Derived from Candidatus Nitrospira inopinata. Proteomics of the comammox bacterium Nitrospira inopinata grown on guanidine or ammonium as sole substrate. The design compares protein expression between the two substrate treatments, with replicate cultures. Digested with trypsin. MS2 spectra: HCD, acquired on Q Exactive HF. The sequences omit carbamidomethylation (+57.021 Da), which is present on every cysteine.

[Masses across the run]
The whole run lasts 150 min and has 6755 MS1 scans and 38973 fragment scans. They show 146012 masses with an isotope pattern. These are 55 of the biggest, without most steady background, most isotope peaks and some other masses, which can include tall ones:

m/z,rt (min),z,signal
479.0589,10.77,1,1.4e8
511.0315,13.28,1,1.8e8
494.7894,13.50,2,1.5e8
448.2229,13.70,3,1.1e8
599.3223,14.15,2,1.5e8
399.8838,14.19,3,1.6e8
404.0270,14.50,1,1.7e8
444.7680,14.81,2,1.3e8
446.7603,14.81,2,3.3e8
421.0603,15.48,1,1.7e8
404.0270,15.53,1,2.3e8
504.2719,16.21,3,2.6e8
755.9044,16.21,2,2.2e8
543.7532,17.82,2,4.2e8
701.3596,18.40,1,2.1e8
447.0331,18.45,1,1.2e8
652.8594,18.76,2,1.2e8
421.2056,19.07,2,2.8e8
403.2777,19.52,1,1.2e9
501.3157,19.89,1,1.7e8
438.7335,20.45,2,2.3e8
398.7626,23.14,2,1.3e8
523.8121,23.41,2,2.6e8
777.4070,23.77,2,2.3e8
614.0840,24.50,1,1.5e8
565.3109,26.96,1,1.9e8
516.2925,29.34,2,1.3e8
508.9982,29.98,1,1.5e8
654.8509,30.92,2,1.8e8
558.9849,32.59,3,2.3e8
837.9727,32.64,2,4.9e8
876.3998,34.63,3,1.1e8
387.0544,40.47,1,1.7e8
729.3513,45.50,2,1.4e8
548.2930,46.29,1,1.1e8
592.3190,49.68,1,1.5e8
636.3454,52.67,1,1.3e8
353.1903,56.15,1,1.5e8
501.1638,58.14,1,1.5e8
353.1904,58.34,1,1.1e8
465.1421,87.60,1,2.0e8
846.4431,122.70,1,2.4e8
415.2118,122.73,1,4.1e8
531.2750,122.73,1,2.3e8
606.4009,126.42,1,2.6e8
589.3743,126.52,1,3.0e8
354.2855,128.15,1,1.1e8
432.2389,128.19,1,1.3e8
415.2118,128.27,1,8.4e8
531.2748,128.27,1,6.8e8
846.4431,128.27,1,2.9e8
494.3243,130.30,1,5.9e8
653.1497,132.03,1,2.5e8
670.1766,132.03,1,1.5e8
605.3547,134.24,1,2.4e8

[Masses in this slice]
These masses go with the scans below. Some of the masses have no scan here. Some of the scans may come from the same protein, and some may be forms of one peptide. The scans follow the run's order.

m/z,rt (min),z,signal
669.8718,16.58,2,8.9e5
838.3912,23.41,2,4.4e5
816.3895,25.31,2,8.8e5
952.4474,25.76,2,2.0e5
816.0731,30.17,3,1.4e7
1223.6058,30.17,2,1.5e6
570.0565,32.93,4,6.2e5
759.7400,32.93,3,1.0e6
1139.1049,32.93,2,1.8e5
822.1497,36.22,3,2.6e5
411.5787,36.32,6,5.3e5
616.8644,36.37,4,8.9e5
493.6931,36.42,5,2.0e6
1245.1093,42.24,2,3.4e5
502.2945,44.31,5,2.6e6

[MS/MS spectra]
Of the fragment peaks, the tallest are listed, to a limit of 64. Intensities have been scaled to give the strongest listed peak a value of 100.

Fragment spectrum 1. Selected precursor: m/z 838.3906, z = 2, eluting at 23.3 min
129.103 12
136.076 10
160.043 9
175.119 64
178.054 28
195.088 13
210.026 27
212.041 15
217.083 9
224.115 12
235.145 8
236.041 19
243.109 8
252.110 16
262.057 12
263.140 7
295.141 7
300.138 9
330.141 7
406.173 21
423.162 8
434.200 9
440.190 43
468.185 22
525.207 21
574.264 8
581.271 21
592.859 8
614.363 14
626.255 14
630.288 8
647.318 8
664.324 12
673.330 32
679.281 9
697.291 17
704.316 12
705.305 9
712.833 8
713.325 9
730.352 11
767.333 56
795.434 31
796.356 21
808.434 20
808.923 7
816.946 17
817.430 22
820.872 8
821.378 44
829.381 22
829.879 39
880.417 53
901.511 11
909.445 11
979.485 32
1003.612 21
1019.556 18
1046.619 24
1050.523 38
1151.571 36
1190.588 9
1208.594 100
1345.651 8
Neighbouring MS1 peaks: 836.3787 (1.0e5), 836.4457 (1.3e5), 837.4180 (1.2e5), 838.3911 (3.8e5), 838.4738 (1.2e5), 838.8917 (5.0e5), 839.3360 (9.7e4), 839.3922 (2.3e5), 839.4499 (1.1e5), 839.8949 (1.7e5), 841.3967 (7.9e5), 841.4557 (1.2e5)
Assignment: SENHGTAVIGEFSGDR (confidence 99%)
Protein: Serine protease (NITINOP_1488, A0A0S4KRT8, Candidatus Nitrospira)
Ion assignments: 175.119 y1, 434.200 y4, 581.271 y5, 767.333 y7, 880.417 y8, 979.485 y9, 1050.523 y10, 1151.571 y11, 1208.594 y12, 1345.651 y13, 673.330 y13 2+, 730.352 y14 2+, 217.083 b2, 468.185 b4, 525.207 b5, 626.255 b6, 697.291 b7, 796.356 b8, 909.445 b9, 330.141 y3-NH3, 1190.588 y12-H2O, 664.324 y13-H2O 2+, 679.281 b7-H2O, 440.190 a4, 829.381 p-H2O 2+, 829.879 p-NH3 2+, 195.088 int(HG), 224.115 int(NH-CO), 252.110 int(NH)

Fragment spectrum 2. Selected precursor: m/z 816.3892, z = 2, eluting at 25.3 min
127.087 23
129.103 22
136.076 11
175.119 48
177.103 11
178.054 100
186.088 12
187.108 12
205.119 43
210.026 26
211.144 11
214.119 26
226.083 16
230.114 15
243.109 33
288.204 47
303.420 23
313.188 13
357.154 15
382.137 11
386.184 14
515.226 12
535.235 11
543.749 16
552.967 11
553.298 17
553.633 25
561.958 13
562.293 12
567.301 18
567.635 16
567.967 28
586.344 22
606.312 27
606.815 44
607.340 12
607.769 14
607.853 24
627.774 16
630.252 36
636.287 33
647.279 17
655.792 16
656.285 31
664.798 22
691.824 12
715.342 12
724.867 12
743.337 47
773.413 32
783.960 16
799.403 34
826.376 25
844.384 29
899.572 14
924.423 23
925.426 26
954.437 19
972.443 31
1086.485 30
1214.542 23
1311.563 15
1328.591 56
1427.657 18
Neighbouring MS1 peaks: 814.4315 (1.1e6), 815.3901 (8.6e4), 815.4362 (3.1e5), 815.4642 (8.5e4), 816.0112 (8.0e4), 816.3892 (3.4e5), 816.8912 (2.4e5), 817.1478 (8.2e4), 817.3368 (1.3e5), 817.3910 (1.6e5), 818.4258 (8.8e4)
Assignment: FTHEDLTQNQGGVVS (confidence 99%)
Protein: Serine protease (NITINOP_1488, A0A0S4KRT8, Candidatus Nitrospira)
Ion assignments: 205.119 y2, 386.184 b3, 515.226 b4, 630.252 b5, 743.337 b6, 844.384 b7, 972.443 b8, 1086.485 b9, 543.749 b9 2+, 1214.542 b10, 636.287 b11 2+, 1328.591 b12, 664.798 b12 2+, 1427.657 b13, 187.108 y2-H2O, 826.376 b7-H2O, 954.437 b8-H2O, 535.235 b9-NH3 2+, 627.774 b11-NH3 2+, 1311.563 b12-NH3, 655.792 b12-H2O 2+, 656.285 b12-NH3 2+, 715.342 a6, 214.119 int(GGV), 243.109 int(QGG), 313.188 int(GGVV), 357.154 int(NQGG), 382.137 int(HED)

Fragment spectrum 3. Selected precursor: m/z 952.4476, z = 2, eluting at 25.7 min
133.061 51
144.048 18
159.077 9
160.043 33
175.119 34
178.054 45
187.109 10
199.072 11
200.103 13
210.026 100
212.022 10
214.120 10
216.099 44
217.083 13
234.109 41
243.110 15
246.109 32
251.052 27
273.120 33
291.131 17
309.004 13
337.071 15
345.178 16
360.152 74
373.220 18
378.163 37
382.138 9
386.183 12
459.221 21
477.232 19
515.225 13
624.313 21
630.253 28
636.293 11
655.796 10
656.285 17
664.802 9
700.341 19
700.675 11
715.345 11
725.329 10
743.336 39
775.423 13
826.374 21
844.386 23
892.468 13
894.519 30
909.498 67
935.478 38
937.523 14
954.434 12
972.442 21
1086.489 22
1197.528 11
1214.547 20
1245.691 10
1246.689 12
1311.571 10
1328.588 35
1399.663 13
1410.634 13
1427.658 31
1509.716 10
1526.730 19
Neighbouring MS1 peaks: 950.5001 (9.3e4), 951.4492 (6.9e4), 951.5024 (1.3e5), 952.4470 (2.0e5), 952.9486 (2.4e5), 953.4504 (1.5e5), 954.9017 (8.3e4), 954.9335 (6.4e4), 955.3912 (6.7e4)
Against scan 2, this peptide measures about 272.12 Da heavier. Recurring here: scan 2's b7, b8, b9, b10, b11 2+, b12, b12 2+ and b13. Moved by the same mass: that scan's y2 to 477.232 (y5 here).
Assignment: FTHEDLTQNQGGVVSGTN (confidence 99%)
Protein: Serine protease (NITINOP_1488, A0A0S4KRT8, Candidatus Nitrospira)
Ion assignments: 133.061 y1, 234.109 y2, 291.131 y3, 378.163 y4, 477.232 y5, 386.183 b3, 515.225 b4, 630.253 b5, 743.336 b6, 844.386 b7, 972.442 b8, 1086.489 b9, 1214.547 b10, 636.293 b11 2+, 1328.588 b12, 664.802 b12 2+, 1427.658 b13, 1526.730 b14, 216.099 y2-H2O, 217.083 y2-NH3, 273.120 y3-H2O, 360.152 y4-H2O, 459.221 y5-H2O, 725.329 b6-H2O, 826.374 b7-H2O, 954.434 b8-H2O, 1197.528 b10-NH3, 1311.571 b12-NH3, 655.796 b12-H2O 2+, 656.285 b12-NH3 2+, 1410.634 b13-NH3, 715.345 a6, 1399.663 a13, 159.077 int(GT), 187.109 int(VS), 214.120 int(GGV), 243.110 int(QN), 246.109 int(SGT), 345.178 int(VSGT), 382.138 int(HED)

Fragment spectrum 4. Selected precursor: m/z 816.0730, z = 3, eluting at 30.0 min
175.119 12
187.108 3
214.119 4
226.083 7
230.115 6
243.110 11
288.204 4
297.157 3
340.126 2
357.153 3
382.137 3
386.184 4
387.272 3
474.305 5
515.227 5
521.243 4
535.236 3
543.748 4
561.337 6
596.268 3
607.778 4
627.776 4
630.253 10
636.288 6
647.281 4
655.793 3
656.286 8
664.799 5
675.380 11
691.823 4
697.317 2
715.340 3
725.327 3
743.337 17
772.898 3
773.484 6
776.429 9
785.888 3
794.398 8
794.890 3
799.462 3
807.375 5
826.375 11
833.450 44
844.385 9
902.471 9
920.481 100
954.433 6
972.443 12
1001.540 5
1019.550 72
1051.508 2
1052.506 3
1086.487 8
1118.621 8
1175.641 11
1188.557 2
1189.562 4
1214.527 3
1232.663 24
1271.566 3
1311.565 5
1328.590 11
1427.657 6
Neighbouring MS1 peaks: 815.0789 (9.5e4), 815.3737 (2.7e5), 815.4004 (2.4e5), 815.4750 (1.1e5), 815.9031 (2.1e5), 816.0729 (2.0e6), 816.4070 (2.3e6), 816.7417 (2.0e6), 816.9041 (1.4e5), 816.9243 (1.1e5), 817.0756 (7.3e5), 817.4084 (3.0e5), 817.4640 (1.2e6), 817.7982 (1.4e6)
Relative to scan 3, the neutral mass is about 542.32 Da heavier. Shared peaks include that scan's b6, b7, b8, b9, b11 2+, b12, b12 2+ and b13. Moved by the same mass: scan 3's y1 to 675.380 (y6 here), y2 to 776.429 (y7 here), y3 to 833.450 (y8 here), y4 to 920.481 (y9 here), y5 to 1019.550 (y10 here).
Assignment: FTHEDLTQNQGGVVSGTNSSVLR (confidence 99%)
Protein: Serine protease (NITINOP_1488, A0A0S4KRT8, Candidatus Nitrospira)
Ion assignments: 175.119 y1, 288.204 y2, 387.272 y3, 474.305 y4, 561.337 y5, 675.380 y6, 776.429 y7, 833.450 y8, 920.481 y9, 1019.550 y10, 1118.621 y11, 1175.641 y12, 1232.663 y13, 386.184 b3, 515.227 b4, 630.253 b5, 743.337 b6, 844.385 b7, 972.443 b8, 1086.487 b9, 543.748 b9 2+, 607.778 b10 2+, 1271.566 b11, 636.288 b11 2+, 1328.590 b12, 664.799 b12 2+, 1427.657 b13, 902.471 y9-H2O, 1001.540 y10-H2O, 725.327 b6-H2O, 826.375 b7-H2O, 954.433 b8-H2O, 535.236 b9-NH3 2+, 627.776 b11-NH3 2+, 1311.565 b12-NH3, 655.793 b12-H2O 2+, 656.286 b12-NH3 2+, 715.340 a6, 187.108 int(VS), 214.119 int(GGV), 230.115 int(TQ), 243.110 int(QN), 357.153 int(NQGG), 382.137 int(HED)

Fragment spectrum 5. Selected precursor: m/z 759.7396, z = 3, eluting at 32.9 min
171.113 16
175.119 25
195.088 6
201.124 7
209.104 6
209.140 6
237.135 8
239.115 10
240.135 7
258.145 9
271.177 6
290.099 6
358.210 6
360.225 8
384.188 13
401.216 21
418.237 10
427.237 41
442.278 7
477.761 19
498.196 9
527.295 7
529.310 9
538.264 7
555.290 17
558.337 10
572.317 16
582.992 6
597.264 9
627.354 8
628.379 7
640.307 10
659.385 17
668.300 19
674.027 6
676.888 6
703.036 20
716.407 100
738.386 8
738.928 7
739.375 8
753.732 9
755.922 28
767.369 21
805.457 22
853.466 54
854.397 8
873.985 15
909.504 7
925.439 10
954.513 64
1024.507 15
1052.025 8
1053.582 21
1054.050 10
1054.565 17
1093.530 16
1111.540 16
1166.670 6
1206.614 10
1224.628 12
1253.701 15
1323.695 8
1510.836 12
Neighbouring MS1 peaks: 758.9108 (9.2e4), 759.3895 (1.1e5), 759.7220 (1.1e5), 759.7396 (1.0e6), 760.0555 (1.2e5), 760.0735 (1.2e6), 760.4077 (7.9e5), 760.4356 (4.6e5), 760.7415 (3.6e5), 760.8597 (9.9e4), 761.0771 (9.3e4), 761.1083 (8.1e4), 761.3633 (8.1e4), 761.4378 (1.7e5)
Assignment: GISSDAHVSAVSLVTHGTAQAIR (confidence 99%)
Protein: Serine protease (NITINOP_1488, A0A0S4KRT8, Candidatus Nitrospira)
Ion assignments: 175.119 y1, 558.337 y5, 659.385 y6, 716.407 y7, 853.466 y8, 427.237 y8 2+, 954.513 y9, 477.761 y9 2+, 1053.582 y10, 527.295 y10 2+, 1166.670 y11, 1253.701 y12, 627.354 y12 2+, 676.888 y13 2+, 1510.836 y15, 755.922 y15 2+, 805.457 y16 2+, 873.985 y17 2+, 909.504 y18 2+, 674.027 y20 3+, 1054.050 y21 2+, 703.036 y21 3+, 171.113 b2, 258.145 b3, 668.300 b7, 767.369 b8, 384.188 b8 2+, 854.397 b9, 925.439 b10, 1024.507 b11, 1111.540 b12, 1224.628 b13, 1323.695 b14, 271.177 y2-NH3, 240.135 b3-H2O, 1093.530 b12-H2O, 1206.614 b13-H2O, 640.307 a7, 739.375 a8, 753.732 p-H2O 3+, 195.088 int(HG), 201.124 int(IS), 209.104 int(AH), 209.140 int(HV-CO), 237.135 int(HV), 239.115 int(TH), 290.099 int(SSD)

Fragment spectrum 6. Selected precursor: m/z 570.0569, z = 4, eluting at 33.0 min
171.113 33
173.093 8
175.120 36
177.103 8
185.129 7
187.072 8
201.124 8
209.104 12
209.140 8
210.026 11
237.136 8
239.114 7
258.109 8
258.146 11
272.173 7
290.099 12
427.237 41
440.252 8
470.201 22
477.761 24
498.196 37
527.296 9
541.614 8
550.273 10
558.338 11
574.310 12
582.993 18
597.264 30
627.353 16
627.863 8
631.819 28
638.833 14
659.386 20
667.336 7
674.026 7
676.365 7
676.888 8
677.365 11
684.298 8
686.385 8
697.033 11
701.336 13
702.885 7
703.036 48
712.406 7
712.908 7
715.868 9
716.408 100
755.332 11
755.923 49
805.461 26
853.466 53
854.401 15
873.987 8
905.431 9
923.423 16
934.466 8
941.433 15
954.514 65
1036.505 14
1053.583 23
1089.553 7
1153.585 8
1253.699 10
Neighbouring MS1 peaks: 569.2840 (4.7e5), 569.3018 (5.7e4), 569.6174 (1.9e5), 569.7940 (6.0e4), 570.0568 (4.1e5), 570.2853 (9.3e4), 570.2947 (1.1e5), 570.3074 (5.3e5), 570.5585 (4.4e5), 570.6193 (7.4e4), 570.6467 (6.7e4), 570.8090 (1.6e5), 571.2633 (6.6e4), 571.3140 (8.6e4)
Same neutral mass as scan 5, at another charge and at about the same time. The peaks in common include scan 5's y12, y12 2+, y13 2+, y15 2+, y16 2+, y17 2+, y20 3+ and y21 3+.
Assignment: GISSDAHVSAVSLVTHGTAQAIR (confidence 99%)
Protein: Serine protease (NITINOP_1488, A0A0S4KRT8, Candidatus Nitrospira)
Ion assignments: 175.120 y1, 558.338 y5, 659.386 y6, 716.408 y7, 853.466 y8, 427.237 y8 2+, 954.514 y9, 477.761 y9 2+, 1053.583 y10, 527.296 y10 2+, 1253.699 y12, 627.353 y12 2+, 676.888 y13 2+, 712.406 y14 2+, 755.923 y15 2+, 805.461 y16 2+, 873.987 y17 2+, 582.993 y17 3+, 674.026 y20 3+, 703.036 y21 3+, 171.113 b2, 258.146 b3, 854.401 b9, 173.093 int(TA), 185.129 int(AI), 187.072 int(DA), 201.124 int(IS), 209.104 int(AH), 209.140 int(HV-CO), 237.136 int(HV), 239.114 int(TH), 290.099 int(SSD), 712.908 y14 2+ isotope

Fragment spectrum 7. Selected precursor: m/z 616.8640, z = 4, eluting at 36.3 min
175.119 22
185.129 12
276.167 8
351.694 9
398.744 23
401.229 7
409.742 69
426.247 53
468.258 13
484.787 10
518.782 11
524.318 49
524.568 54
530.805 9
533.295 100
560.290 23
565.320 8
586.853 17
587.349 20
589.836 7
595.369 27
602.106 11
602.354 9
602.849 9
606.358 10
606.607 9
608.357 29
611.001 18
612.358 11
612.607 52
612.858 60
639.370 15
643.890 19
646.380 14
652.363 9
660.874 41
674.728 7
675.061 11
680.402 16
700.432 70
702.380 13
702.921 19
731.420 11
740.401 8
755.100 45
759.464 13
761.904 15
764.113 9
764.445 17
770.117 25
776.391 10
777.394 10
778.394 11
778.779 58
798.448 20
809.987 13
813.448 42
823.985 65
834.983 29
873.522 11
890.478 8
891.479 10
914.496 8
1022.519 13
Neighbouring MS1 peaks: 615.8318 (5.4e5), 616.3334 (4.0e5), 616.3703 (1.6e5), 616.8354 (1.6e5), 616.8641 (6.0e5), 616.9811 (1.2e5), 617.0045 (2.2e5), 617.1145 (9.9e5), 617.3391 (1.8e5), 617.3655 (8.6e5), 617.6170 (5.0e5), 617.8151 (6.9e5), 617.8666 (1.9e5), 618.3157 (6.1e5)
Assignment: IAADRLRPGDIILLEVHRPGPR (confidence 99%)
Protein: Serine protease (NITINOP_1488, A0A0S4KRT8, Candidatus Nitrospira)
Ion assignments: 175.119 y1, 426.247 y4, 409.742 y7 2+, 530.805 y9 2+, 587.349 y10 2+, 643.890 y11 2+, 700.432 y12 2+, 834.983 y15 2+, 185.129 b2, 398.744 b7 2+, 533.295 b10 2+, 589.836 b11 2+, 646.380 b12 2+, 702.921 b13 2+, 759.464 b14 2+, 823.985 b15 2+, 873.522 b16 2+, 680.402 b18 3+, 764.113 b21 3+, 565.320 y5-NH3, 702.380 y6-NH3, 351.694 y6-NH3 2+, 401.229 y7-NH3 2+, 612.358 p-H2O 4+, 612.607 p-NH3 4+, 612.858 p-NH3 4+ isotope, 764.445 b21 3+ isotope

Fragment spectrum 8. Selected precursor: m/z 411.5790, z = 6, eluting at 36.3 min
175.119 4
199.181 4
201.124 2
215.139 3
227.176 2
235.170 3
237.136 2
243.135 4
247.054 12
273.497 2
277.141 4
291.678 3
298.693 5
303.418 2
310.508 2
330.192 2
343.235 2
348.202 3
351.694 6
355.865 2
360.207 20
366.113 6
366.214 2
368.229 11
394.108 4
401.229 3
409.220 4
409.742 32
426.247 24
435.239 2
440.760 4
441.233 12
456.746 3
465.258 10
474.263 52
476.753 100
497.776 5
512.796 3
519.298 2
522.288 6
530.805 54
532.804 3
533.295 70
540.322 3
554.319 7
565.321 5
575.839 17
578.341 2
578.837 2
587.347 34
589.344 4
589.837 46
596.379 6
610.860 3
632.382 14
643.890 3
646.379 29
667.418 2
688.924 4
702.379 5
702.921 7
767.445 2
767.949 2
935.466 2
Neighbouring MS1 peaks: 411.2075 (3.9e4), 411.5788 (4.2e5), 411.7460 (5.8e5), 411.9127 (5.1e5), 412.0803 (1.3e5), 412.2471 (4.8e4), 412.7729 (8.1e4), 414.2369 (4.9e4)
Same neutral mass as scan 7, at another charge and at about the same time. Recurring here: scan 7's b12 2+, b13 2+, y1, y4, y7 2+, y9 2+, y10 2+ and y11 2+.
Assignment: IAADRLRPGDIILLEVHRPGPR (confidence 90%)
Protein: Serine protease (NITINOP_1488, A0A0S4KRT8, Candidatus Nitrospira)
Ion assignments: 175.119 y1, 426.247 y4, 291.678 y5 2+, 360.207 y6 2+, 409.742 y7 2+, 273.497 y7 3+, 474.263 y8 2+, 530.805 y9 2+, 587.347 y10 2+, 643.890 y11 2+, 533.295 b10 2+, 355.865 b10 3+, 589.837 b11 2+, 646.379 b12 2+, 702.921 b13 2+, 409.220 y4-NH3, 565.321 y5-NH3, 702.379 y6-NH3, 351.694 y6-NH3 2+, 401.229 y7-NH3 2+, 465.258 y8-H2O 2+, 522.288 y9-NH3 2+, 578.341 y10-H2O 2+, 578.837 y10-NH3 2+, 199.181 int(II-CO), 215.139 int(LE-CO), 227.176 int(II), 237.136 int(VH), 243.135 int(LE)

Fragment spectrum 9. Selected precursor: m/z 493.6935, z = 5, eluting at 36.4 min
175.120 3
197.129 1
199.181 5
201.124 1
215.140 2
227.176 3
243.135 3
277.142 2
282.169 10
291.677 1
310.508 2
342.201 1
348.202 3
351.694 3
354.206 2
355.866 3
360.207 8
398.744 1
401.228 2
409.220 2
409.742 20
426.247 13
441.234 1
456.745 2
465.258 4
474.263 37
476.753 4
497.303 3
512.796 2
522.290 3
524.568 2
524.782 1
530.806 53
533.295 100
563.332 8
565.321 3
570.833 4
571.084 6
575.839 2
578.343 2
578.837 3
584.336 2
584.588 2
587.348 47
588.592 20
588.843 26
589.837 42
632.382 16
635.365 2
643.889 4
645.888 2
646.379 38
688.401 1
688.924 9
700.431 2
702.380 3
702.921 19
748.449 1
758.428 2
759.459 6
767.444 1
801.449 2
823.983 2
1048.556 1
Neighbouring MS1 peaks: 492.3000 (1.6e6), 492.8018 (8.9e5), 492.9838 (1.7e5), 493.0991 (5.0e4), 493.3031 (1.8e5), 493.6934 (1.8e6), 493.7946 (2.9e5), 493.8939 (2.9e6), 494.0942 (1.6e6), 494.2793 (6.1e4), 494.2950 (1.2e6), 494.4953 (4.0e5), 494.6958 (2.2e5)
Same neutral mass as scan 8, in a different charge state and at about the same time. Shared peaks include scan 8's y4, y5 2+, y6 2+, y7 2+, y8 2+, y9 2+, y10 2+ and y11 2+.
Assignment: IAADRLRPGDIILLEVHRPGPR (confidence 99%)
Protein: Serine protease (NITINOP_1488, A0A0S4KRT8, Candidatus Nitrospira)
Ion assignments: 175.120 y1, 426.247 y4, 291.677 y5 2+, 360.207 y6 2+, 409.742 y7 2+, 474.263 y8 2+, 530.806 y9 2+, 354.206 y9 3+, 587.348 y10 2+, 643.889 y11 2+, 700.431 y12 2+, 398.744 b7 2+, 533.295 b10 2+, 355.866 b10 3+, 589.837 b11 2+, 646.379 b12 2+, 702.921 b13 2+, 759.459 b14 2+, 823.983 b15 2+, 409.220 y4-NH3, 565.321 y5-NH3, 702.380 y6-NH3, 351.694 y6-NH3 2+, 801.449 y7-NH3, 401.228 y7-NH3 2+, 465.258 y8-H2O 2+, 522.290 y9-NH3 2+, 578.343 y10-H2O 2+, 578.837 y10-NH3 2+, 1048.556 b10-NH3, 524.782 b10-NH3 2+, 199.181 int(II-CO), 215.140 int(LE-CO), 227.176 int(II), 243.135 int(LE), 342.201 int(DII)

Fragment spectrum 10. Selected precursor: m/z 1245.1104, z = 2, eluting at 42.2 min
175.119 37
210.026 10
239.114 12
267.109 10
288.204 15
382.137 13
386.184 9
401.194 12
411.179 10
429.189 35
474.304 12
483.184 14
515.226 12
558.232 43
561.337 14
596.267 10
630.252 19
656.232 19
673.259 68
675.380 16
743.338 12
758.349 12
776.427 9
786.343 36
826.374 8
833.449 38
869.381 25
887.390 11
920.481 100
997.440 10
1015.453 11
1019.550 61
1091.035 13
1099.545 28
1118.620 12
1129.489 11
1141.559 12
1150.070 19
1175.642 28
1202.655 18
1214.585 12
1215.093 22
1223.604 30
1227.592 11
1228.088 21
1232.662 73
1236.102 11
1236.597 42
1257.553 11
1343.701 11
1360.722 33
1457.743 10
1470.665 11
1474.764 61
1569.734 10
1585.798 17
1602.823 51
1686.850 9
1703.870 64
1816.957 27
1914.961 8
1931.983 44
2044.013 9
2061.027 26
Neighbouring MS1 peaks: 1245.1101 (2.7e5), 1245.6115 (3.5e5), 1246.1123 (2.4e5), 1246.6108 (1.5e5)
Against scan 4, this peptide measures about 43.01 Da heavier. Recurring here: that scan's y6, y7, y8, y9, y10, y11, y12 and y13. Moved by the same mass: scan 4's b3 to 429.189, b4 to 558.232, b5 to 673.259, b6 to 786.343, b7 to 887.390.
Assignment: [Carbamyl]-FTHEDLTQNQGGVVSGTNSSVLR (confidence 90%)
Protein: Serine protease (NITINOP_1488, A0A0S4KRT8, Candidatus Nitrospira)
Ion assignments: 175.119 y1, 288.204 y2, 474.304 y4, 561.337 y5, 675.380 y6, 776.427 y7, 833.449 y8, 920.481 y9, 1019.550 y10, 1118.620 y11, 1175.642 y12, 1232.662 y13, 1360.722 y14, 1474.764 y15, 1602.823 y16, 1703.870 y17, 1816.957 y18, 1931.983 y19, 2061.027 y20, 1099.545 y21 2+, 1150.070 y22 2+, 429.189 b3, 558.232 b4, 673.259 b5, 786.343 b6, 887.390 b7, 1015.453 b8, 1129.489 b9, 1257.553 b10, 1470.665 b13, 1569.734 b14, 1343.701 y14-NH3, 1457.743 y15-NH3, 1585.798 y16-NH3, 1686.850 y17-NH3, 1914.961 y19-NH3, 2044.013 y20-NH3, 1091.035 y21-NH3 2+, 1141.559 y22-NH3 2+, 411.179 b3-H2O, 869.381 b7-H2O, 997.440 b8-H2O, 401.194 a3, 758.349 a6, 1236.102 p-H2O 2+, 1236.597 p-NH3 2+, 239.114 int(TH), 267.109 int(HE), 382.137 int(HED), 483.184 int(THED)

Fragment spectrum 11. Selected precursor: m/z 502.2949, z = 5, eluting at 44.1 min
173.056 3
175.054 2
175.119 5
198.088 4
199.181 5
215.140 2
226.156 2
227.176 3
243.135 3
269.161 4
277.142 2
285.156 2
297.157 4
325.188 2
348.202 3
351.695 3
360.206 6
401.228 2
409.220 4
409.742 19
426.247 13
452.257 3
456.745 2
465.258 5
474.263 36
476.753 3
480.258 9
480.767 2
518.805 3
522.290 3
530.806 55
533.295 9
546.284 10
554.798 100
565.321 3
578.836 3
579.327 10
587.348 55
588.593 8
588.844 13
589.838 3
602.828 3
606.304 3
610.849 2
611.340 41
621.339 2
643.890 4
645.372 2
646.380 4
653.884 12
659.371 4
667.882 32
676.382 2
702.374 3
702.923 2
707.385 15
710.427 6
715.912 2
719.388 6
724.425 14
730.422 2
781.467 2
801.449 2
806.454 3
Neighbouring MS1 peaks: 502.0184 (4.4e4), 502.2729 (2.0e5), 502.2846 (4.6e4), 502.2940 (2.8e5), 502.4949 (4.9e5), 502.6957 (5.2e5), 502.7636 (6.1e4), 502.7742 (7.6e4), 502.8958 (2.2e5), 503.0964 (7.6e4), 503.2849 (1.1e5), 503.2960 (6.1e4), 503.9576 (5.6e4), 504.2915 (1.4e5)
Assignment: [Carbamyl]-IAADRLRPGDIILLEVHRPGPR (confidence 35%)
Protein: Serine protease (NITINOP_1488, A0A0S4KRT8, Candidatus Nitrospira), if the peptide is right
Ion assignments: 175.119 y1, 426.247 y4, 360.206 y6 2+, 409.742 y7 2+, 474.263 y8 2+, 530.806 y9 2+, 587.348 y10 2+, 643.890 y11 2+, 554.798 b10 2+, 611.340 b11 2+, 667.882 b12 2+, 724.425 b13 2+, 409.220 y4-NH3, 565.321 y5-NH3, 702.374 y6-NH3, 351.695 y6-NH3 2+, 801.449 y7-NH3, 401.228 y7-NH3 2+, 465.258 y8-H2O 2+, 522.290 y9-NH3 2+, 578.836 y10-NH3 2+, 277.142 b5-NH3 2+, 546.284 b10-NH3 2+, 602.828 b11-NH3 2+, 659.371 b12-NH3 2+, 715.912 b13-NH3 2+, 173.056 int(GD), 199.181 int(II-CO), 215.140 int(LE-CO), 227.176 int(II), 243.135 int(LE)

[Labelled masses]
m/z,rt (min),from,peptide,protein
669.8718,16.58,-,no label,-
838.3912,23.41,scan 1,SENHGTAVIGEFSGDR,Serine protease (A0A0S4KRT8)
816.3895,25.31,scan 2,FTHEDLTQNQGGVVS,Serine protease (A0A0S4KRT8)
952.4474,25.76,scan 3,FTHEDLTQNQGGVVSGTN,Serine protease (A0A0S4KRT8)
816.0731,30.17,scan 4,FTHEDLTQNQGGVVSGTNSSVLR,Serine protease (A0A0S4KRT8)
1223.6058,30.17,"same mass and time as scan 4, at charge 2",FTHEDLTQNQGGVVSGTNSSVLR,Serine protease (A0A0S4KRT8)
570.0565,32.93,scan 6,GISSDAHVSAVSLVTHGTAQAIR,Serine protease (A0A0S4KRT8)
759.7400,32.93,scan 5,GISSDAHVSAVSLVTHGTAQAIR,Serine protease (A0A0S4KRT8)
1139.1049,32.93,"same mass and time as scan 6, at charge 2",GISSDAHVSAVSLVTHGTAQAIR,Serine protease (A0A0S4KRT8)
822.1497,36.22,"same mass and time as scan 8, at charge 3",IAADRLRPGDIILLEVHRPGPR,Serine protease (A0A0S4KRT8)
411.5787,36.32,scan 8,IAADRLRPGDIILLEVHRPGPR,Serine protease (A0A0S4KRT8)
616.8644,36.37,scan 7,IAADRLRPGDIILLEVHRPGPR,Serine protease (A0A0S4KRT8)
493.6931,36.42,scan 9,IAADRLRPGDIILLEVHRPGPR,Serine protease (A0A0S4KRT8)
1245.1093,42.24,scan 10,[Carbamyl]-FTHEDLTQNQGGVVSGTNSSVLR,Serine protease (A0A0S4KRT8)
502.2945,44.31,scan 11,[Carbamyl]-IAADRLRPGDIILLEVHRPGPR (only a guess),"Serine protease (A0A0S4KRT8), if the peptide is right"

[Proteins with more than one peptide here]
- Scans 1, 2, 3, 4, 5, 6, 7, 8, 9 and 10: 6 peptides of Serine protease (NITINOP_1488, A0A0S4KRT8, Candidatus Nitrospira). These scans cover residues 195-233 and 240-284 of its 611 residues. Scan 11 may belong here too.